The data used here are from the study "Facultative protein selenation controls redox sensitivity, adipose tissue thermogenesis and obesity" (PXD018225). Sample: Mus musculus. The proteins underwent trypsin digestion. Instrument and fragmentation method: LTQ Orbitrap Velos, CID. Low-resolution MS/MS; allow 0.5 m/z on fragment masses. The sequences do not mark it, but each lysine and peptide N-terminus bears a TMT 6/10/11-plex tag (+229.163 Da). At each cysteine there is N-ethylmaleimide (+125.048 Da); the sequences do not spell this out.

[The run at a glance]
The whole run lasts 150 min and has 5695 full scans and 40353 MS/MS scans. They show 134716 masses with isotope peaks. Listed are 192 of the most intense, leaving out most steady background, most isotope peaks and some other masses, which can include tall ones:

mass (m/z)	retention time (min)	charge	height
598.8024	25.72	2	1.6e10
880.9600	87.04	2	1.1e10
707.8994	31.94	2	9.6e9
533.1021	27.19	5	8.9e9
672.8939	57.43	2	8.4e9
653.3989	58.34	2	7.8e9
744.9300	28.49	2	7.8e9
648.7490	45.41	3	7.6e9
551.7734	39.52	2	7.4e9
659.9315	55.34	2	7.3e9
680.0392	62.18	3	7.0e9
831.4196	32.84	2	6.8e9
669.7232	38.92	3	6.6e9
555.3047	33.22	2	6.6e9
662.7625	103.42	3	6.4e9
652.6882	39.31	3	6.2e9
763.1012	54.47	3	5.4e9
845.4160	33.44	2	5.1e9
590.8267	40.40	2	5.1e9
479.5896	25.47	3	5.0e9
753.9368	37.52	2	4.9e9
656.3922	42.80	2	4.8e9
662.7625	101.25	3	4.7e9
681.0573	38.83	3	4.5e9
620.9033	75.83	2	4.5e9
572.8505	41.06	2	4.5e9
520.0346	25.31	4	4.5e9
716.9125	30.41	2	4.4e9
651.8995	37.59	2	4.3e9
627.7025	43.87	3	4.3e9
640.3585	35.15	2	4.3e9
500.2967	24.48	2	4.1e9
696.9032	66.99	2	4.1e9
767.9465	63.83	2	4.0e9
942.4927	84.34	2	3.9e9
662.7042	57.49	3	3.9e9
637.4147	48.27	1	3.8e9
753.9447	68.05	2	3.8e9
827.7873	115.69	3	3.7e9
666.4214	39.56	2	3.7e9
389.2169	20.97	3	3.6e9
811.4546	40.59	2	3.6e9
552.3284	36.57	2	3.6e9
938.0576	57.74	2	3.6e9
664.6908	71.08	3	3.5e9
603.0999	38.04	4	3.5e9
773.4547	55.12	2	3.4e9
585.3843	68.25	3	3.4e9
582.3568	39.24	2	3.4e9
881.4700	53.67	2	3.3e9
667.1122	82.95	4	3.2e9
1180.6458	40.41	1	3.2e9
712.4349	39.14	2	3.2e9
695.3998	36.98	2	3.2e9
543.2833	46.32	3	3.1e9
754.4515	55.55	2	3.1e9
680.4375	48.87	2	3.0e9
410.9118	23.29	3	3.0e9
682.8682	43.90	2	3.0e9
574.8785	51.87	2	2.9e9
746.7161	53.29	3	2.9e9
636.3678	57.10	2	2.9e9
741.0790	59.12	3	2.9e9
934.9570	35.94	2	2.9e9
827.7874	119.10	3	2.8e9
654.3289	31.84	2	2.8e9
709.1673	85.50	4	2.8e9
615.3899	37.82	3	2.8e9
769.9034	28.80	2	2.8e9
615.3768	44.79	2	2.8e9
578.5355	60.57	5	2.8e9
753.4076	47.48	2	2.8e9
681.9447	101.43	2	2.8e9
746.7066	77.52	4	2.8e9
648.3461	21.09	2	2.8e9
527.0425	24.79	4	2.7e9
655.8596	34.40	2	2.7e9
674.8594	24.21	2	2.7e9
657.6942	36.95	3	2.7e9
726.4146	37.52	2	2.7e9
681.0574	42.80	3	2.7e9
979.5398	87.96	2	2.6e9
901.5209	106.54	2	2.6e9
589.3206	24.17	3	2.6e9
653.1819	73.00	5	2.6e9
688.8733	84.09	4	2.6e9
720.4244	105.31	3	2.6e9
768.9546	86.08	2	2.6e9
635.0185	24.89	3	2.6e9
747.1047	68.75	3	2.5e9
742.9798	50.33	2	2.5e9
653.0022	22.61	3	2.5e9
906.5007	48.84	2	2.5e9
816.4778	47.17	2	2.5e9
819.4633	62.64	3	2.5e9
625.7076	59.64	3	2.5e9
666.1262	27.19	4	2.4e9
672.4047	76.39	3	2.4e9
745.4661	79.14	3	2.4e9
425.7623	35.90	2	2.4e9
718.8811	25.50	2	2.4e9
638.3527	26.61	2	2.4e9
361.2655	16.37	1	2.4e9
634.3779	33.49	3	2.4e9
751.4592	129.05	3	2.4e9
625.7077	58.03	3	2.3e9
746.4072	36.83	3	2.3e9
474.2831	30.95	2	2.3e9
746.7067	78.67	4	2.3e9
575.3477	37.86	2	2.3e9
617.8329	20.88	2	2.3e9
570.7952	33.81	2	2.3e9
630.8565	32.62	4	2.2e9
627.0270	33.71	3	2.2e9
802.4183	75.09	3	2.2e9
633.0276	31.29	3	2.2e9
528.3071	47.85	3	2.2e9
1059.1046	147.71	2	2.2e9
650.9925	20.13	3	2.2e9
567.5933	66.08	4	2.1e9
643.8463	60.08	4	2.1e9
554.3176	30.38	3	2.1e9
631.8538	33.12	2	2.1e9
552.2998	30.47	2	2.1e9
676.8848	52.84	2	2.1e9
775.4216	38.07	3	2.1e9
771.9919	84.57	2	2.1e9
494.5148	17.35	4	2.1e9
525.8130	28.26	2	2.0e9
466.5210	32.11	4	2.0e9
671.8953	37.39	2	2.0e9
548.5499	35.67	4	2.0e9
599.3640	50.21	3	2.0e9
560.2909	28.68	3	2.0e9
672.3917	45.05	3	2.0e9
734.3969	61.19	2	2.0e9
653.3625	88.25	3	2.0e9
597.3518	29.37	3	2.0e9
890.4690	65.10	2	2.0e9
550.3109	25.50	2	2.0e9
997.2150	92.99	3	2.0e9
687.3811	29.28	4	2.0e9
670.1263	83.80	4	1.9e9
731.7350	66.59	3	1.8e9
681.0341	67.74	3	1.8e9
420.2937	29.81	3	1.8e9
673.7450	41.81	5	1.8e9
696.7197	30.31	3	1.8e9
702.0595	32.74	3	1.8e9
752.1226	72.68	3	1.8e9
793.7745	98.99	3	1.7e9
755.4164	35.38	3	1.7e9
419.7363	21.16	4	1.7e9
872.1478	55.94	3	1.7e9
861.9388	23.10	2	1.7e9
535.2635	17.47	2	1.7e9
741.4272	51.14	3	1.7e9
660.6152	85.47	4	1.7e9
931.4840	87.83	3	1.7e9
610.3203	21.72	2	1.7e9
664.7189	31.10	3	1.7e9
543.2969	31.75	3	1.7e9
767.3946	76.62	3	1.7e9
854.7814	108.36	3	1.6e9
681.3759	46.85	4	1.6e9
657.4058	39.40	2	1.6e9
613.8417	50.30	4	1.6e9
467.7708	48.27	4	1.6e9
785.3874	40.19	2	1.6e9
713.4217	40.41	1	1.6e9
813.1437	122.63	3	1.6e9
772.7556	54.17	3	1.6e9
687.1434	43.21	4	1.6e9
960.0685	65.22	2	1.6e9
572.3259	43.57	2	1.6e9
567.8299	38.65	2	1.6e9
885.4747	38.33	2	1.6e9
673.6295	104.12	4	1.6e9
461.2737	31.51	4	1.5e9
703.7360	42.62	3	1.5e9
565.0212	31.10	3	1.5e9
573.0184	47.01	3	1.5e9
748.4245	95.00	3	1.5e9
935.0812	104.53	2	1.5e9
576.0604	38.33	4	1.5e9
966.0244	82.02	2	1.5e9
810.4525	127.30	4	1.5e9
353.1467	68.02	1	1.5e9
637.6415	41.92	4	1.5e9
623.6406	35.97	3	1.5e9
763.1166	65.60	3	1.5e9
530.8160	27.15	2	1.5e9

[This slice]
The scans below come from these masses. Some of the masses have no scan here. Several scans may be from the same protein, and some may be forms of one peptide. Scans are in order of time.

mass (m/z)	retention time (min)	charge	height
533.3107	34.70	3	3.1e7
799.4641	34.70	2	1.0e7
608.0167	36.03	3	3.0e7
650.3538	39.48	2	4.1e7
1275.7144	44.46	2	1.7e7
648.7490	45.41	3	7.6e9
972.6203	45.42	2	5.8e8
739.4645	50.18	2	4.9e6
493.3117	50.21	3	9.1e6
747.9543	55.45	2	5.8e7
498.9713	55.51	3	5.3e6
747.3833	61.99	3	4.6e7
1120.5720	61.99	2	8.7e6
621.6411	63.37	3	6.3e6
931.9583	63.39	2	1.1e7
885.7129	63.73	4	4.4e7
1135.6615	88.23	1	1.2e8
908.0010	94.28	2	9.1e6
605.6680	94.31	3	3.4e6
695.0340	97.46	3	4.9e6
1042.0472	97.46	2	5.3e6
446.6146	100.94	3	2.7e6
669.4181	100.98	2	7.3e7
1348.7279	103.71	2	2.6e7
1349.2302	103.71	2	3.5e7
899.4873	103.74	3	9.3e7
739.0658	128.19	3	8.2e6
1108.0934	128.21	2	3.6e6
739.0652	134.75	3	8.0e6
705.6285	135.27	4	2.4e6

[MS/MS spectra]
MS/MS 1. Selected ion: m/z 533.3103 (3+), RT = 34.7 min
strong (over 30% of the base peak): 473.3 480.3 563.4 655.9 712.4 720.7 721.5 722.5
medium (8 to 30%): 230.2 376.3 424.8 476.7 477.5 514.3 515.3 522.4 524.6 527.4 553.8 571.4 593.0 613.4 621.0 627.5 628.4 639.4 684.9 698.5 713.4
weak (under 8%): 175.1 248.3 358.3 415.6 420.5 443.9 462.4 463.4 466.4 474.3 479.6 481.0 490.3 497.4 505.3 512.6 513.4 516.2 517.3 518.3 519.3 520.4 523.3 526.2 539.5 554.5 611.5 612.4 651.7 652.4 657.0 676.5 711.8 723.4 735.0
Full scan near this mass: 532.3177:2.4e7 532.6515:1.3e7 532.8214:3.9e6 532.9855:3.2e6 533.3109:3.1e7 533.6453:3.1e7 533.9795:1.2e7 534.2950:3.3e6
Peak annotations: 175.1 y1 | 358.3 b1 | 473.3 b2 | 474.3 b2 isotope | 480.3 b4(2+) | 527.4 prec-H2O(3+) | 553.8 b5(2+) | 563.4 y7(2+) | 621.0 y8(2+) | 627.5 b6(2+) | 639.4 y5 | 655.9 b7(2+) | 712.4 b8(2+)
Top hit: QDKEFFGLR (fairly high, 95%)
From: E3 ubiquitin-protein ligase RNF213 (Rnf213, E9Q555)

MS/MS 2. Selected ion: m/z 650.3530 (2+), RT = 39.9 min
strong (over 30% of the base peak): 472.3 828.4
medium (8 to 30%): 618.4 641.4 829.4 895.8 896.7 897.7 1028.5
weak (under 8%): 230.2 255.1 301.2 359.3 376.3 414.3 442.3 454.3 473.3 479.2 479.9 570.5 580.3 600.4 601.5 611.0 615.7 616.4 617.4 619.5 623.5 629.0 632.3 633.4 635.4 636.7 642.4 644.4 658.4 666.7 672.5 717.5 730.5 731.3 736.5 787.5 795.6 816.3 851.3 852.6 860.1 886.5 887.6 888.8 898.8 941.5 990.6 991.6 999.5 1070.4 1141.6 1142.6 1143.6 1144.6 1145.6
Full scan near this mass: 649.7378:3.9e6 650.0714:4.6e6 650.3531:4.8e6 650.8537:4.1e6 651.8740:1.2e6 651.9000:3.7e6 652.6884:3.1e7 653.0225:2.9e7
Peak annotations: 255.1 y2-NH3 | 301.2 b1 | 359.3 y3 | 414.3 b2 | 454.3 y4-H2O | 472.3 y4 | 473.3 y4 isotope | 641.4 prec-H2O(2+) | 658.4 y6 | 828.4 b5 | 829.4 b5 isotope | 886.5 y7 | 887.6 y7 isotope | 941.5 b6 | 999.5 y8 | 1028.5 b7
Top hit: ALCADLSPR (high, 99%)
From: Xaa-Pro aminopeptidase 1 (Xpnpep1, Q6P1B1)

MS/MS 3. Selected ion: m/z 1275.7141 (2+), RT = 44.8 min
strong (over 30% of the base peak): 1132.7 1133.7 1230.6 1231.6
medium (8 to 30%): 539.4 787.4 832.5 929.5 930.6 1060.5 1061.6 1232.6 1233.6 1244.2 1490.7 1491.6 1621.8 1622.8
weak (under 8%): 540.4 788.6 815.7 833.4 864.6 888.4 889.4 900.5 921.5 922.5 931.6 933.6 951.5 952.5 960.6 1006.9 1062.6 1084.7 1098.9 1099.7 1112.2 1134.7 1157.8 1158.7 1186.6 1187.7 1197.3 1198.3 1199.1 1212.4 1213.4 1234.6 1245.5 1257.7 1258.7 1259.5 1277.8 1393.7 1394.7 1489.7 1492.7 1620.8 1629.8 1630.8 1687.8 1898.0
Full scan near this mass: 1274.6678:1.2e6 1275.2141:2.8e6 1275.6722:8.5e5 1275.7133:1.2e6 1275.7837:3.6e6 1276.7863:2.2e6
Peak annotations: 539.4 y2 | 921.5 y6 | 929.5 b4 | 1060.5 b5 | 1084.7 y7 | 1157.8 b6 | 1277.8 y10-H2O | 1489.7 y12 | 1620.8 y13
Top hit: VKQDMPPPGGYGPIDYK as its M+1 isotope (fairly high, 85%)
From: NADH dehydrogenase [ubiquinone] 1 alpha subcomplex subunit 13 (Ndufa13, Q9ERS2)

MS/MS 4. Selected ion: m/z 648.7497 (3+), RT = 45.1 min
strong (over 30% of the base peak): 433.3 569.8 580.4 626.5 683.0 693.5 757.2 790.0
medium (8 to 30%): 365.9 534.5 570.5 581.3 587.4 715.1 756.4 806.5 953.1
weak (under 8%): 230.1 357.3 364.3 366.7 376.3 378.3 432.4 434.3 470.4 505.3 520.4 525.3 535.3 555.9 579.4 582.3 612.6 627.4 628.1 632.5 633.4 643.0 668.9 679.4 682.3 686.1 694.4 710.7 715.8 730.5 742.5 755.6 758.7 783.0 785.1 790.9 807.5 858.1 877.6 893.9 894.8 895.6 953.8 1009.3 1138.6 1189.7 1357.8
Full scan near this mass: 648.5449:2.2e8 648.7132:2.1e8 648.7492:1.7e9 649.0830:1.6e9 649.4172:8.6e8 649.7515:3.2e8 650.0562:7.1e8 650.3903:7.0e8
Peak annotations: 376.3 y1 | 378.3 b3(2+) | 433.3 y2 | 434.3 y2 isotope | 470.4 b5(2+) | 534.5 b6(2+) | 569.8 b7(2+) | 580.4 y3 | 581.3 y3 isotope | 587.4 b1 | 626.5 b8(2+) | 679.4 y11(2+) | 683.0 b9(2+) | 693.5 y4 | 694.4 y4 isotope | 755.6 b3 | 756.4 b10(2+) | 785.1 b11(2+) | 806.5 y5 | 807.5 y5 isotope | 877.6 y6 | 1138.6 b7 | 1189.7 y9 | 1357.8 y11
Top hit: KPAPSQALLFGK (high, 99%)
From: Branched-chain-amino-acid aminotransferase, mitochondrial (Bcat2, O35855)

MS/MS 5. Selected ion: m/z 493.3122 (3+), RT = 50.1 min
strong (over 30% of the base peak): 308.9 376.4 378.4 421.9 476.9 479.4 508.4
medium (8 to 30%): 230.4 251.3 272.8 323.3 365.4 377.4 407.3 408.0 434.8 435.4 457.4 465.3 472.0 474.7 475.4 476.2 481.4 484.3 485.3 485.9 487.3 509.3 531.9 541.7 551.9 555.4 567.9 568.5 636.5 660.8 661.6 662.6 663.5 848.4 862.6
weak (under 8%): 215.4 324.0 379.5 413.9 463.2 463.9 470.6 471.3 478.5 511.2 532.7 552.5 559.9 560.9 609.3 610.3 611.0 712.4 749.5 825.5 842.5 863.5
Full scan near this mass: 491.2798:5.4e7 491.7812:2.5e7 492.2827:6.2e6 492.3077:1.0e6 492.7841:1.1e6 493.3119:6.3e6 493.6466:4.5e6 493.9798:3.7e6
Peak annotations: 251.3 b2(2+) | 308.9 b3(2+) | 365.4 b4(2+) | 376.4 y1 | 421.9 b5(2+) | 471.3 y2-H2O | 484.3 b2-NH3 | 551.9 b7(2+) | 636.5 y3 | 712.4 b4-NH3 | 749.5 y4 | 825.5 b5-NH3 | 842.5 b5 | 862.6 y5 | 863.5 y5 isotope
Top hit: RDDLLFLK (high, 98%)
From: E3 ubiquitin-protein ligase RNF213 (Rnf213, E9Q555)

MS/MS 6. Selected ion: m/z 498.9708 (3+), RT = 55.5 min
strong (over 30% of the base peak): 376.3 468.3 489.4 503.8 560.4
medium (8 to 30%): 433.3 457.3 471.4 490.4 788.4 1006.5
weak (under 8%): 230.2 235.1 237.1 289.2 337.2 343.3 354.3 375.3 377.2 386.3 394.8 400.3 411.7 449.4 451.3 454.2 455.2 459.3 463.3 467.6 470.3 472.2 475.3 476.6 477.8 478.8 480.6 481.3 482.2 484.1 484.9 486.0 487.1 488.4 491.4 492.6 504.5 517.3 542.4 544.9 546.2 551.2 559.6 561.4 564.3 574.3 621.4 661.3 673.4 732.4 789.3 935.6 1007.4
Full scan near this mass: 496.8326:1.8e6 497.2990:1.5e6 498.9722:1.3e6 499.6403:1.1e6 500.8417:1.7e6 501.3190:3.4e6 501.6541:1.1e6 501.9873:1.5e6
Peak annotations: 289.2 a1 | 337.2 b5(2+) | 354.3 y4(2+) | 376.3 y1 | 377.2 y1 isotope | 394.8 b6(2+) | 400.3 b2-H2O | 468.3 b7(2+) | 471.4 y2-H2O | 489.4 y2 | 490.4 y2 isotope | 503.8 b8(2+) | 517.3 b3 | 560.4 y3 | 561.4 y3 isotope | 574.3 b4 | 673.4 b5 | 788.4 b6 | 789.3 b6 isotope | 935.6 b7 | 1006.5 b8 | 1007.4 b8 isotope
Top hit: STVGVDFALK (high, 99%)
From: Ras-related protein Rab-7L1 (Rab29, Q91YQ1)

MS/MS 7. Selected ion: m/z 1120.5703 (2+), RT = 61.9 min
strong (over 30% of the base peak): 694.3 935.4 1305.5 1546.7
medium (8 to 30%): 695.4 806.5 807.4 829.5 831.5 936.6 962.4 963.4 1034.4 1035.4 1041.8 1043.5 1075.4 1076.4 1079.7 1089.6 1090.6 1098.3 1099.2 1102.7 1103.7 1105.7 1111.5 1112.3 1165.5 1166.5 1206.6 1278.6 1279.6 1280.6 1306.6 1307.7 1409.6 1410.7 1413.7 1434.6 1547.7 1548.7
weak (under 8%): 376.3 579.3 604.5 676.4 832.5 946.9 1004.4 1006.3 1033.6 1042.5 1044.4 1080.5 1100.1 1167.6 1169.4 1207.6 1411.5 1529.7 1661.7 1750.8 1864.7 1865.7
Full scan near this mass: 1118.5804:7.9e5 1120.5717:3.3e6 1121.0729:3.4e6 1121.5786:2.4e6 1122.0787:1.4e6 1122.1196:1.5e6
Peak annotations: 376.3 y1 | 579.3 b3 | 676.4 b4-H2O | 694.3 b4 | 695.4 b4 isotope | 806.5 y4 | 807.4 y4 isotope | 831.5 b5 or y11(2+) | 935.4 y5 | 936.6 y5 isotope | 962.4 b6 | 963.4 b6 isotope | 1034.4 y6 | 1035.4 y6 isotope | 1075.4 b7 | 1076.4 b7 isotope | 1111.5 prec-H2O(2+) | 1165.5 y7 | 1166.5 y7 isotope | 1206.6 b8 | 1207.6 b8 isotope | 1278.6 y8 | 1279.6 y8 isotope | 1305.5 b9 | 1306.6 b9 isotope | 1409.6 y9 | 1410.7 y9 isotope | 1434.6 b10 | 1529.7 y10-NH3 | 1546.7 y10 | 1547.7 y10 isotope | 1661.7 y11 | 1750.8 b12 | 1864.7 b13 | 1865.7 b13 isotope
Top hit: TFTDHMLMVEW(ox)NNK (high, 99%)
From: Branched-chain-amino-acid aminotransferase, mitochondrial (Bcat2, O35855)

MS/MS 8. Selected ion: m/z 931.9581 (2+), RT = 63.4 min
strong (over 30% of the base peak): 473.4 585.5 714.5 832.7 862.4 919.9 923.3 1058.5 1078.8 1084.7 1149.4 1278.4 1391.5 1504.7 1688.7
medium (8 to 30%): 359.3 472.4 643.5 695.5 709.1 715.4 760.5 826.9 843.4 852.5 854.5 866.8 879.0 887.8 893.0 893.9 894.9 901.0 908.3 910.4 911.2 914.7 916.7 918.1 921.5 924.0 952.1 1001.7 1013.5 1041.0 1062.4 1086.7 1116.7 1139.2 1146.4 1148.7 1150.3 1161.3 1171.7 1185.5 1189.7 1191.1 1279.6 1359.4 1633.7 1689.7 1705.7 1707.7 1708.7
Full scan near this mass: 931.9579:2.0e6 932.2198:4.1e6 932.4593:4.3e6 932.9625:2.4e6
Peak annotations: 359.3 b1 | 472.4 b2 | 585.5 b3 | 714.5 b4 | 715.4 b4 isotope | 854.5 b6-H2O | 862.4 y7 | 923.3 prec-H2O(2+) | 1001.7 b7 | 1058.5 b8 | 1062.4 y9 | 1149.4 y10 | 1150.3 y10 isotope | 1171.7 b9 | 1278.4 y11 | 1391.5 y12 | 1504.7 y13 | 1688.7 b13 | 1689.7 b13 isotope
Top hit: ELIESAEGICSSDR (high, 99%)
From: E3 ubiquitin-protein ligase RNF213 (Rnf213, E9Q555)

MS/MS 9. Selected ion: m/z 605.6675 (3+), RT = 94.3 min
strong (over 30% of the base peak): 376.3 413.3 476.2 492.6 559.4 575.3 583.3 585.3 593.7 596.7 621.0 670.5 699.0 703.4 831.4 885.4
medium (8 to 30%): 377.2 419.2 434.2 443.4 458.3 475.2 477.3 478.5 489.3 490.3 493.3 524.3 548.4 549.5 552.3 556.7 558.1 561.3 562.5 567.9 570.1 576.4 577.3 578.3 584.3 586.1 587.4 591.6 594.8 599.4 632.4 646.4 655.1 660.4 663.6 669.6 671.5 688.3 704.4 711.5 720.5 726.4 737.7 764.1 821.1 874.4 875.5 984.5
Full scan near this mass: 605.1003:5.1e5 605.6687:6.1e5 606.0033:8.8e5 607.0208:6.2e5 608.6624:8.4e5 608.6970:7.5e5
Peak annotations: 419.2 y3 | 476.2 y4 | 477.3 y4 isotope | 552.3 b3-H2O | 556.7 b7(2+) | 575.3 y5 | 576.4 y5 isotope | 585.3 b8(2+) | 621.0 b9(2+) | 646.4 y6 | 670.5 b10(2+) | 699.0 b11(2+) | 703.4 y7 | 704.4 y7 isotope | 821.1 b13(2+) | 831.4 y8 | 885.4 b5 | 984.5 b6
Top hit: LVQSCVQGAVGMLR (high, 99%)
From: E3 ubiquitin-protein ligase RNF213 (Rnf213, E9Q555)

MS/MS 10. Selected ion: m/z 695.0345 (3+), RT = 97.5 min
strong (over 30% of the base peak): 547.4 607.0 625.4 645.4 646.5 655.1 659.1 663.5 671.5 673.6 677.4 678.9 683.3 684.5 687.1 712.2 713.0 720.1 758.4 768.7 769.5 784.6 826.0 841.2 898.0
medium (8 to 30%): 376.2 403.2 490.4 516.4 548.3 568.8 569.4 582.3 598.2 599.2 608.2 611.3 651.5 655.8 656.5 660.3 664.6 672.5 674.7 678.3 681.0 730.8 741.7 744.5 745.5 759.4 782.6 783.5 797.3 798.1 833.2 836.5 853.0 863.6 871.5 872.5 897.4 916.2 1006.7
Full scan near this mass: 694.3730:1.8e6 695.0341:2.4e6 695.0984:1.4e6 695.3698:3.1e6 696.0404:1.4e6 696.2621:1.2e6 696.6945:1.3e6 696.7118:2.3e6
Peak annotations: 403.2 y3 | 516.4 y4 | 607.0 b9(2+) | 625.4 y10(2+) | 645.4 y5 | 663.5 b10(2+) | 720.1 b11(2+) | 758.4 y6 | 759.4 y6 isotope | 784.6 b12(2+) | 841.2 b13(2+) | 871.5 y7 | 897.4 b14(2+)
Top hit: GEESTTTNYLIELIDR (fairly high, 90%)
From: Disintegrin and metalloproteinase domain-containing protein 17 (Adam17, Q9Z0F8)

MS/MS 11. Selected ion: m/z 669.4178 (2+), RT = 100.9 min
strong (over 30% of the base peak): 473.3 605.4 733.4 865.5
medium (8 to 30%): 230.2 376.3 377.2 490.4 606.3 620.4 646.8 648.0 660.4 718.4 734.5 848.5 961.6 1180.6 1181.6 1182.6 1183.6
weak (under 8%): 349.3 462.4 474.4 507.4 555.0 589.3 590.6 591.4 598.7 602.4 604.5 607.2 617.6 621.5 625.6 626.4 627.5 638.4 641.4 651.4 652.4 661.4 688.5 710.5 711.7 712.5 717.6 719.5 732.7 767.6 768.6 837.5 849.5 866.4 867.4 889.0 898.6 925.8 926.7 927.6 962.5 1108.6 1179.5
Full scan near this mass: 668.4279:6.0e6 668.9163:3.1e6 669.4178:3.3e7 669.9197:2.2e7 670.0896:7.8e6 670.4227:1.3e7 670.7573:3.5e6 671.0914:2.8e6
Peak annotations: 349.3 a1 | 376.3 y1 | 377.2 b1 | 462.4 a2 | 473.3 y2 | 474.4 y2 isotope | 490.4 b2 | 602.4 y3-H2O | 605.4 b3 | 606.3 b3 isotope | 620.4 y3 | 621.5 y3 isotope | 660.4 prec-H2O(2+) | 718.4 b4 | 719.5 b4 isotope | 733.4 y4 | 734.5 y4 isotope | 837.5 a5 | 848.5 y5 | 849.5 y5 isotope | 865.5 b5 | 866.4 b5 isotope | 961.6 y6 | 962.5 b6
Top hit: FLDLFPK (high, 99%)
From: E3 ubiquitin-protein ligase RNF213 (Rnf213, E9Q555)

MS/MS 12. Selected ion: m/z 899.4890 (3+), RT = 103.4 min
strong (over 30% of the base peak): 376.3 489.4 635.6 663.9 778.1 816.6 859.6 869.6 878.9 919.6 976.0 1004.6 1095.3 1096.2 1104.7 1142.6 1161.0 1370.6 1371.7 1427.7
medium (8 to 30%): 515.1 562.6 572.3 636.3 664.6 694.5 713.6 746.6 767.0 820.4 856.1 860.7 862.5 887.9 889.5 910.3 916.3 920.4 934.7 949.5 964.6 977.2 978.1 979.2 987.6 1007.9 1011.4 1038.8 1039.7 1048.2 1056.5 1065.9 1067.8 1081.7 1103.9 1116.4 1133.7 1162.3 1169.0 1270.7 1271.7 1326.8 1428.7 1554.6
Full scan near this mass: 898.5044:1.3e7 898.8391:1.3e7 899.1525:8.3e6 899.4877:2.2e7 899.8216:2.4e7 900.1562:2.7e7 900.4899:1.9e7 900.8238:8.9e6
Peak annotations: 376.3 y1 | 489.4 y2 | 635.6 y10(2+) | 663.9 y11(2+) | 694.5 b4 | 713.6 y12(2+) | 746.6 y5 | 778.1 y13(2+) | 859.6 y6 | 860.7 y6 isotope | 910.3 y15(2+) | 919.6 b15(2+) | 976.0 b16(2+) | 987.6 y7 | 1004.6 b17(2+) | 1048.2 b18(2+) | 1104.7 b19(2+) | 1142.6 b8 | 1161.0 b20(2+) | 1271.7 b9 | 1326.8 y11 | 1370.6 b10 | 1371.7 b10 isotope | 1427.7 b11 | 1428.7 b11 isotope
Top hit: GMEFPSTYEVGPGQQLGSILK (high, 99%)
From: Malonyl-CoA-acyl carrier protein transacylase, mitochondrial (Mcat, Q8R3F5)

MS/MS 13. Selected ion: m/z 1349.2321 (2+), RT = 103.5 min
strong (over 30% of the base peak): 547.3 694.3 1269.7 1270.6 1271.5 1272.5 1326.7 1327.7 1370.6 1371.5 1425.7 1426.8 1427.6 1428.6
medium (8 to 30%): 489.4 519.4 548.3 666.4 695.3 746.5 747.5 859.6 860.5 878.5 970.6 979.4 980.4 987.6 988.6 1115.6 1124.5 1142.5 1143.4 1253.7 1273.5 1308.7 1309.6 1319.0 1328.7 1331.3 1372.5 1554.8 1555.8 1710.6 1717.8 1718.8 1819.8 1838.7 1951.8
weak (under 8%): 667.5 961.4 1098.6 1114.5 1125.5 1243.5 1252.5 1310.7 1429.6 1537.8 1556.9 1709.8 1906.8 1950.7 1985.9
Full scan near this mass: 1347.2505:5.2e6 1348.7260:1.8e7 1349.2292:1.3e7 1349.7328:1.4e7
Peak annotations: 489.4 y2 | 519.4 a3 | 547.3 b3 | 548.3 b3 isotope | 666.4 a4 | 694.3 b4 | 695.3 b4 isotope | 746.5 y5 | 747.5 y5 isotope | 859.6 y6 or y14(2+) | 878.5 b6 | 961.4 b7-H2O | 970.6 y7-NH3 | 979.4 b7 | 980.4 b7 isotope | 987.6 y7 | 1098.6 y8-NH3 | 1114.5 a8 | 1115.6 y8 | 1124.5 b8-H2O | 1142.5 b8 | 1143.4 b8 isotope | 1243.5 a9 | 1269.7 y10 | 1271.5 b9 | 1272.5 b9 isotope | 1308.7 y11-H2O | 1309.6 y11-NH3 | 1310.7 y11-NH3 isotope | 1326.7 y11 | 1327.7 y11 isotope | 1370.6 b10 | 1425.7 y12 | 1427.6 b11 | 1428.6 b11 isotope | 1537.8 y13-NH3 | 1554.8 y13 | 1709.8 b14 | 1717.8 y14 | 1819.8 b15-H2O | 1985.9 y17-NH3
Top hit: GMEFPSTYEVGPGQQLGSILK as its M+1 isotope (fairly high, 95%)
From: Malonyl-CoA-acyl carrier protein transacylase, mitochondrial (Mcat, Q8R3F5)

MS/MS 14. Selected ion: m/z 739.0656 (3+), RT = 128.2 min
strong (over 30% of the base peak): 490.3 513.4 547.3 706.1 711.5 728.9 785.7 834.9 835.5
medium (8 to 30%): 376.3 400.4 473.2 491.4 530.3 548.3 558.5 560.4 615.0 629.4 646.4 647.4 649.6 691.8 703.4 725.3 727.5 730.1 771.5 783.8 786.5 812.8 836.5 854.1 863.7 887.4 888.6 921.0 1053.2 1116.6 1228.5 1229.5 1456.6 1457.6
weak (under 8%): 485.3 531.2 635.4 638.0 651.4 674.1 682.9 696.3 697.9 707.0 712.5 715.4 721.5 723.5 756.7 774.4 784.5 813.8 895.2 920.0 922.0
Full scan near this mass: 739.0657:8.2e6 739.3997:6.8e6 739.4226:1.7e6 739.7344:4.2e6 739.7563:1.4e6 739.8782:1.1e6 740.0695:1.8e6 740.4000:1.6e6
Peak annotations: 376.3 y1 | 473.2 y2-NH3 | 490.3 y2 | 491.4 y2 isotope | 513.4 b3-H2O | 530.3 y3-NH3 | 547.3 y3 | 548.3 y3 isotope | 558.5 b7(2+) | 615.0 b8(2+) | 629.4 y4-NH3 | 646.4 y4 | 647.4 y4 isotope | 721.5 y9(2+) | 728.9 b9(2+) | 774.4 b5 | 785.7 b10(2+) or y10(2+) | 834.9 b11(2+) | 863.7 b12(2+) | 887.4 b6 | 888.6 b6 isotope | 1228.5 b8 | 1229.5 b8 isotope | 1456.6 b9
Top hit: MLGNEICLCIVGNK (high, 99%)
From: Ras-related protein Rab-21 (Rab21, P35282)

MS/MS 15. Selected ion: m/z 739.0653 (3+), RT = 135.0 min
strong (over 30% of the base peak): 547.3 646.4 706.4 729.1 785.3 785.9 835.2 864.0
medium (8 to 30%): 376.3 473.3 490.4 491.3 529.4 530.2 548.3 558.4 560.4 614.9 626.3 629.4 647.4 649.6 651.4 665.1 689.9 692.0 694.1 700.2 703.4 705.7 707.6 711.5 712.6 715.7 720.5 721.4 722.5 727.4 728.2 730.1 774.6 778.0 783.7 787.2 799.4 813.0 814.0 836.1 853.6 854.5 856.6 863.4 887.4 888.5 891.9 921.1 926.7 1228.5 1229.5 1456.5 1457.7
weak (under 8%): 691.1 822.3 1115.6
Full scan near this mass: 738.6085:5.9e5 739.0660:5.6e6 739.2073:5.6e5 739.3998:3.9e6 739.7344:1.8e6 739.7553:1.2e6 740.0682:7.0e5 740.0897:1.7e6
Same precursor as scan 14, but 7 min later. Recurring here: scan 14's b9(2+), b11(2+), b12(2+), y1, y2, y3, y4 and y9(2+).
Peak annotations: 376.3 y1 | 490.4 y2 | 491.3 y2 isotope | 547.3 y3 | 548.3 y3 isotope | 558.4 b7(2+) | 614.9 b8(2+) | 629.4 y4-NH3 | 646.4 y4 | 647.4 y4 isotope | 665.1 y8(2+) | 721.4 y9(2+) | 729.1 b9(2+) | 785.3 b10(2+) | 785.9 y10(2+) | 835.2 b11(2+) | 863.4 b12(2+) | 887.4 b6 | 888.5 b6 isotope | 1115.6 b7 | 1228.5 b8 | 1229.5 b8 isotope
Top hit: MLGNEICLCIVGNK (high, 99%)
From: Ras-related protein Rab-21 (Rab21, P35282)

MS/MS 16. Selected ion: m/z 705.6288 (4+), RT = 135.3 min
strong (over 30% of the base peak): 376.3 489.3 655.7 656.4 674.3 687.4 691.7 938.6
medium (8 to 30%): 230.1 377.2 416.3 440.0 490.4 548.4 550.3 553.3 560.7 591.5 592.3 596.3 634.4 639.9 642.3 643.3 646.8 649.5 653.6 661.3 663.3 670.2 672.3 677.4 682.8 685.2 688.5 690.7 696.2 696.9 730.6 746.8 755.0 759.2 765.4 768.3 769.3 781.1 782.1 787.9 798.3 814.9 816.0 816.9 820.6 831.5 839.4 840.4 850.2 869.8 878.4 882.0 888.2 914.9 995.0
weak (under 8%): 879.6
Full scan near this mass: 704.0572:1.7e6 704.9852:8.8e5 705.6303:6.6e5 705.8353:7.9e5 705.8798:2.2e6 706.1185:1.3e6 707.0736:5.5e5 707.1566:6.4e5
Peak annotations: 376.3 y1 | 377.2 y1 isotope | 592.3 y3 | 663.3 y4 | 765.4 b5 | 814.9 y12(2+) | 831.5 y6 | 878.4 b6 | 879.6 b6 isotope | 882.0 b13(2+) | 914.9 y14(2+) | 938.6 b14(2+) | 995.0 b15(2+)
Top hit: VYEGSILEADCDILIPAASEK (high, 99%)
From: Glutamate dehydrogenase 1, mitochondrial (Glud1, P26443)

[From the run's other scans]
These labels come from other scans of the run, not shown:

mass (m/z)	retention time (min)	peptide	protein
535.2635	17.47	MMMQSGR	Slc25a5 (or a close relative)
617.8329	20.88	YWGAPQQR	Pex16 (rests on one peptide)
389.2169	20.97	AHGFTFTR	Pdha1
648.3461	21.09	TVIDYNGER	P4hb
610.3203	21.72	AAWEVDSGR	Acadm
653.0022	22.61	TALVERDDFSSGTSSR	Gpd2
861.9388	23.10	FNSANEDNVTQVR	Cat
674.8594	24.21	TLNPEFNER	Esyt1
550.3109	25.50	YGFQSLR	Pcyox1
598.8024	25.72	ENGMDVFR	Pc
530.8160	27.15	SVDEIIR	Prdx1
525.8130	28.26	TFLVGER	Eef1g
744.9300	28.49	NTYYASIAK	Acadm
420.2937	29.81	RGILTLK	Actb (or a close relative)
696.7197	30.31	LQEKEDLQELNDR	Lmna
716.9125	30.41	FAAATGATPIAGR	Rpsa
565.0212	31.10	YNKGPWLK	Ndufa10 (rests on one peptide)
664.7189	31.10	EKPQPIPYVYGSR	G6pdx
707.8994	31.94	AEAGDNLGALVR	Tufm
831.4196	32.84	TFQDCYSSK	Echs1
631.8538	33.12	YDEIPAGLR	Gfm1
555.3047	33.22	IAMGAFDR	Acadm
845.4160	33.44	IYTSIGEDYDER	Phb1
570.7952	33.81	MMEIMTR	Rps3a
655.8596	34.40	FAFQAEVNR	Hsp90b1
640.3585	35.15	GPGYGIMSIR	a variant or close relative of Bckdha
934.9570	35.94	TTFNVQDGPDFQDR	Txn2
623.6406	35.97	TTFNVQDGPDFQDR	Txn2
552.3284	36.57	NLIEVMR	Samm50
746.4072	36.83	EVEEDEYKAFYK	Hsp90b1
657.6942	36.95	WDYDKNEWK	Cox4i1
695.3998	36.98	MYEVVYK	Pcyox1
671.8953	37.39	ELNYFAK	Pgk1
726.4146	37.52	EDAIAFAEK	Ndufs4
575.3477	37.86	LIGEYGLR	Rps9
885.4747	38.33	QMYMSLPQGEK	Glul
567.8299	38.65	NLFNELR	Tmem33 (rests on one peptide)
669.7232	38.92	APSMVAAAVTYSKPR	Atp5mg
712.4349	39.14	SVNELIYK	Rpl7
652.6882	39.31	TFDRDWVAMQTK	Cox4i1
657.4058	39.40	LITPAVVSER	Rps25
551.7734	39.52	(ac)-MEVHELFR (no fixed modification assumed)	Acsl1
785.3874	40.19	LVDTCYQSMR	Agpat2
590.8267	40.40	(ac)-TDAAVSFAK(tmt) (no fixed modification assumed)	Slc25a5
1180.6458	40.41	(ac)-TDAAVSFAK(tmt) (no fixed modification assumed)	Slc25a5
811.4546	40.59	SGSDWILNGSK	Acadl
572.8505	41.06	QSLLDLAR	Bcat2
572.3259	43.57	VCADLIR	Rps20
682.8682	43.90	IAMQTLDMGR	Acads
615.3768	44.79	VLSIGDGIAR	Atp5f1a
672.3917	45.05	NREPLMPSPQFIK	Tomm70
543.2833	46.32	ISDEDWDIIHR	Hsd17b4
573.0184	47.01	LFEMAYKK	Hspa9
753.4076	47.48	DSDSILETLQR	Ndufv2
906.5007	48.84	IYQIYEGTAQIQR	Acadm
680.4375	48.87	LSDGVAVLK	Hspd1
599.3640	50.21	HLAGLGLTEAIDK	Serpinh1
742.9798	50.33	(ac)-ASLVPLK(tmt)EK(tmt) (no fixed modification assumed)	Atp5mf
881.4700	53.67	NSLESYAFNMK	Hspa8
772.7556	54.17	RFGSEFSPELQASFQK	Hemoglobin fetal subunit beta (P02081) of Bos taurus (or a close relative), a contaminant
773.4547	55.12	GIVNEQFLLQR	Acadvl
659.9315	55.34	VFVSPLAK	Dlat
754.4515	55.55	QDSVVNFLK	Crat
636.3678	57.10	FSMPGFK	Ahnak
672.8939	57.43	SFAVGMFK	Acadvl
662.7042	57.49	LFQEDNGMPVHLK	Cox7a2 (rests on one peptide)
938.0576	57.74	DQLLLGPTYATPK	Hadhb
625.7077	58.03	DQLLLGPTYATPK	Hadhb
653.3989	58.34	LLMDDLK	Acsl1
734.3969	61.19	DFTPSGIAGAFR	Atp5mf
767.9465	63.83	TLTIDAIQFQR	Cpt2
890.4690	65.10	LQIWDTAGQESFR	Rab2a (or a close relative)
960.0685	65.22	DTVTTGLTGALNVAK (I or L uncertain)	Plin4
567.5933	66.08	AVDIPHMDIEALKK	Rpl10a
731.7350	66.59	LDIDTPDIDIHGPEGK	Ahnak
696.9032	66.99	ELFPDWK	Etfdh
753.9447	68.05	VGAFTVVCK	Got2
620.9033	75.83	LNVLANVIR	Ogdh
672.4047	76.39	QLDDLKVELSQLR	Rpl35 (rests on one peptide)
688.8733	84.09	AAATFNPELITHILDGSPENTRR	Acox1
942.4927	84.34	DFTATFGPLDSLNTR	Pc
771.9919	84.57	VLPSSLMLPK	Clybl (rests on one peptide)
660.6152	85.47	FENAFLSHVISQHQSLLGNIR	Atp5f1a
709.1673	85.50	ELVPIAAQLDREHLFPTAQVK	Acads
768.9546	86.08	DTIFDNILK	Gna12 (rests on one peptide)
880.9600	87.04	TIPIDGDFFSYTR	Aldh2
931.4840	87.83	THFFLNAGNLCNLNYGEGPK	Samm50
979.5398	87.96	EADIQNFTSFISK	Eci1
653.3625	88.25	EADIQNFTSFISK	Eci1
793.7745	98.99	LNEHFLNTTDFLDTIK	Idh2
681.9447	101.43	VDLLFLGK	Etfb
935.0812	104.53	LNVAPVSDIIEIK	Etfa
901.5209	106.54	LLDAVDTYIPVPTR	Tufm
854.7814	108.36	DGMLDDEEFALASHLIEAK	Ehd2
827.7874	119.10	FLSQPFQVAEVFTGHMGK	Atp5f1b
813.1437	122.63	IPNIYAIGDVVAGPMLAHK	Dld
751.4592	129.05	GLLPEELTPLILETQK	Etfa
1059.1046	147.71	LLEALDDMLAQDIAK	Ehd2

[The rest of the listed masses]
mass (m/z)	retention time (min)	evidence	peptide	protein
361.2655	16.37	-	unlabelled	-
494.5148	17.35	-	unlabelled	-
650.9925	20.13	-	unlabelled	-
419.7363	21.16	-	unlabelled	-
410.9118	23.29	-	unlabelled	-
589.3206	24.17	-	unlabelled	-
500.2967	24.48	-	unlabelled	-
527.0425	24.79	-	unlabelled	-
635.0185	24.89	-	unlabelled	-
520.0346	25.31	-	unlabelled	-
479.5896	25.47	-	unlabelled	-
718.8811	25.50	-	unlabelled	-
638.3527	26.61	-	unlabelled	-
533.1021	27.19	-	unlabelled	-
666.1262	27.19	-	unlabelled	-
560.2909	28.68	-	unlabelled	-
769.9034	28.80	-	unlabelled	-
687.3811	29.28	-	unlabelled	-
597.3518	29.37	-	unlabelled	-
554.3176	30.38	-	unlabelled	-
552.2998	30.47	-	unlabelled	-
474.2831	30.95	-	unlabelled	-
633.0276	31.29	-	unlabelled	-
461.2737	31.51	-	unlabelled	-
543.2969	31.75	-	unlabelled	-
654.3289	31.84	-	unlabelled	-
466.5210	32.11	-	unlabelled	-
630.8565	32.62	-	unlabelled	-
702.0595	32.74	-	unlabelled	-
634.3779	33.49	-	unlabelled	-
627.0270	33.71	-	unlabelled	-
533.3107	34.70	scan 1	QDKEFFGLR	Rnf213
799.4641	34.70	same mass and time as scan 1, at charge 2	QDKEFFGLR	Rnf213
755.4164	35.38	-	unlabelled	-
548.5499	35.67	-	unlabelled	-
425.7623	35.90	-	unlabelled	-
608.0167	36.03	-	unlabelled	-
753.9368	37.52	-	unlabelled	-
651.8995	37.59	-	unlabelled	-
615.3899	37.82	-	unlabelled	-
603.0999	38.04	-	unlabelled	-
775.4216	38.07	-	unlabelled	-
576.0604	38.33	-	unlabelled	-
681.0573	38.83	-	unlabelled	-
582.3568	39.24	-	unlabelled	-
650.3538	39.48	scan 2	ALCADLSPR	Xpnpep1
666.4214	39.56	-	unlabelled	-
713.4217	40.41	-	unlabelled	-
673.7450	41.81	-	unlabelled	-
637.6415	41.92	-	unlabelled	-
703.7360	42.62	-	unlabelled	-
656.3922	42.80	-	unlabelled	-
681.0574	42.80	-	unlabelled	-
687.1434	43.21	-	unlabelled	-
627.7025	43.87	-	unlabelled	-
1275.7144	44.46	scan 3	VKQDMPPPGGYGPIDYK as its M+1 isotope	Ndufa13
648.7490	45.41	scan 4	KPAPSQALLFGK	Bcat2
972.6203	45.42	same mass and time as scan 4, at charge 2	KPAPSQALLFGK	Bcat2
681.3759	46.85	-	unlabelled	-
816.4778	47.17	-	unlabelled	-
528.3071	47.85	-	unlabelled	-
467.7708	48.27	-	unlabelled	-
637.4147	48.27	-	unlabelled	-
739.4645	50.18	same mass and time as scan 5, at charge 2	RDDLLFLK	Rnf213
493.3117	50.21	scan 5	RDDLLFLK	Rnf213
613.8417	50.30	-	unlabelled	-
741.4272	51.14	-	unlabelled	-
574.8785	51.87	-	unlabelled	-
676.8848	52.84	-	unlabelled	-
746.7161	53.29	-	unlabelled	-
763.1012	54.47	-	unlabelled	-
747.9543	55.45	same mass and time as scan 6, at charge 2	STVGVDFALK	Rab29
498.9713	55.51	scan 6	STVGVDFALK	Rab29
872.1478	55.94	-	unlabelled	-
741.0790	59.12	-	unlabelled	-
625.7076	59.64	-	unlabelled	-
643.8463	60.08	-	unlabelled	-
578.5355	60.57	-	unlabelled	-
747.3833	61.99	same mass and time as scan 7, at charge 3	TFTDHMLMVEW(ox)NNK	Bcat2
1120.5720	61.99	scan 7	TFTDHMLMVEW(ox)NNK	Bcat2
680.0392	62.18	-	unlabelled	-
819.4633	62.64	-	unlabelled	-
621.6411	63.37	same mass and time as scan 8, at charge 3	ELIESAEGICSSDR	Rnf213
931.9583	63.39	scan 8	ELIESAEGICSSDR	Rnf213
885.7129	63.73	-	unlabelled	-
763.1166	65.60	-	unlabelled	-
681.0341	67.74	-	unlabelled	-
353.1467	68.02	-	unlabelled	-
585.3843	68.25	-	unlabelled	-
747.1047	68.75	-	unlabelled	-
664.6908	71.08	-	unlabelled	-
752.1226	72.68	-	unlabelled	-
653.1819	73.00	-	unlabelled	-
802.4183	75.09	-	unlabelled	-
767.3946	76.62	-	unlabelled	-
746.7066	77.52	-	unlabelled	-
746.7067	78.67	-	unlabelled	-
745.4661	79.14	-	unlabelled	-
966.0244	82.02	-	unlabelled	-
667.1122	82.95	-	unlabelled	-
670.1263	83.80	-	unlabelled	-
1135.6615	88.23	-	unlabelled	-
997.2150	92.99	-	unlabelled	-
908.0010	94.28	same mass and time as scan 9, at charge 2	LVQSCVQGAVGMLR	Rnf213
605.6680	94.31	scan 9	LVQSCVQGAVGMLR	Rnf213
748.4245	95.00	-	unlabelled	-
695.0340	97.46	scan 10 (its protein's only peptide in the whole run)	GEESTTTNYLIELIDR	Adam17 (rests on one peptide)
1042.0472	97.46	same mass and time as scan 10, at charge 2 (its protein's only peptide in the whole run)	GEESTTTNYLIELIDR	Adam17 (rests on one peptide)
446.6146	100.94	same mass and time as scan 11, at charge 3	FLDLFPK	Rnf213
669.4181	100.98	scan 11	FLDLFPK	Rnf213
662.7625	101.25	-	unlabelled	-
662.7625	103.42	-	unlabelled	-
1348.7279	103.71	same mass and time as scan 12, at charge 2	GMEFPSTYEVGPGQQLGSILK	Mcat
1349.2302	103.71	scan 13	GMEFPSTYEVGPGQQLGSILK as its M+1 isotope	Mcat
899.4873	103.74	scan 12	GMEFPSTYEVGPGQQLGSILK	Mcat
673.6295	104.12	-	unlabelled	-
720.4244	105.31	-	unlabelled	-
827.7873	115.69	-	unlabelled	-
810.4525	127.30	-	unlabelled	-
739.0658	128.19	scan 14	MLGNEICLCIVGNK	Rab21
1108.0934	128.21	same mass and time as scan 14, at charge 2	MLGNEICLCIVGNK	Rab21
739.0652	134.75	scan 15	MLGNEICLCIVGNK	Rab21
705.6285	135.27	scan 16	VYEGSILEADCDILIPAASEK	Glud1

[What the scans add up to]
- Scans 1, 5, 8, 9 and 11: 5 peptides of E3 ubiquitin-protein ligase RNF213 (Rnf213, E9Q555). These scans cover residues 1121-1128, 2084-2090, 2870-2883, 2907-2915 and 3480-3493 of its 5148 residues.
- Scans 4 and 7: 2 peptides of Branched-chain-amino-acid aminotransferase, mitochondrial (Bcat2, O35855). These scans cover residues 48-73 of its 393 residues.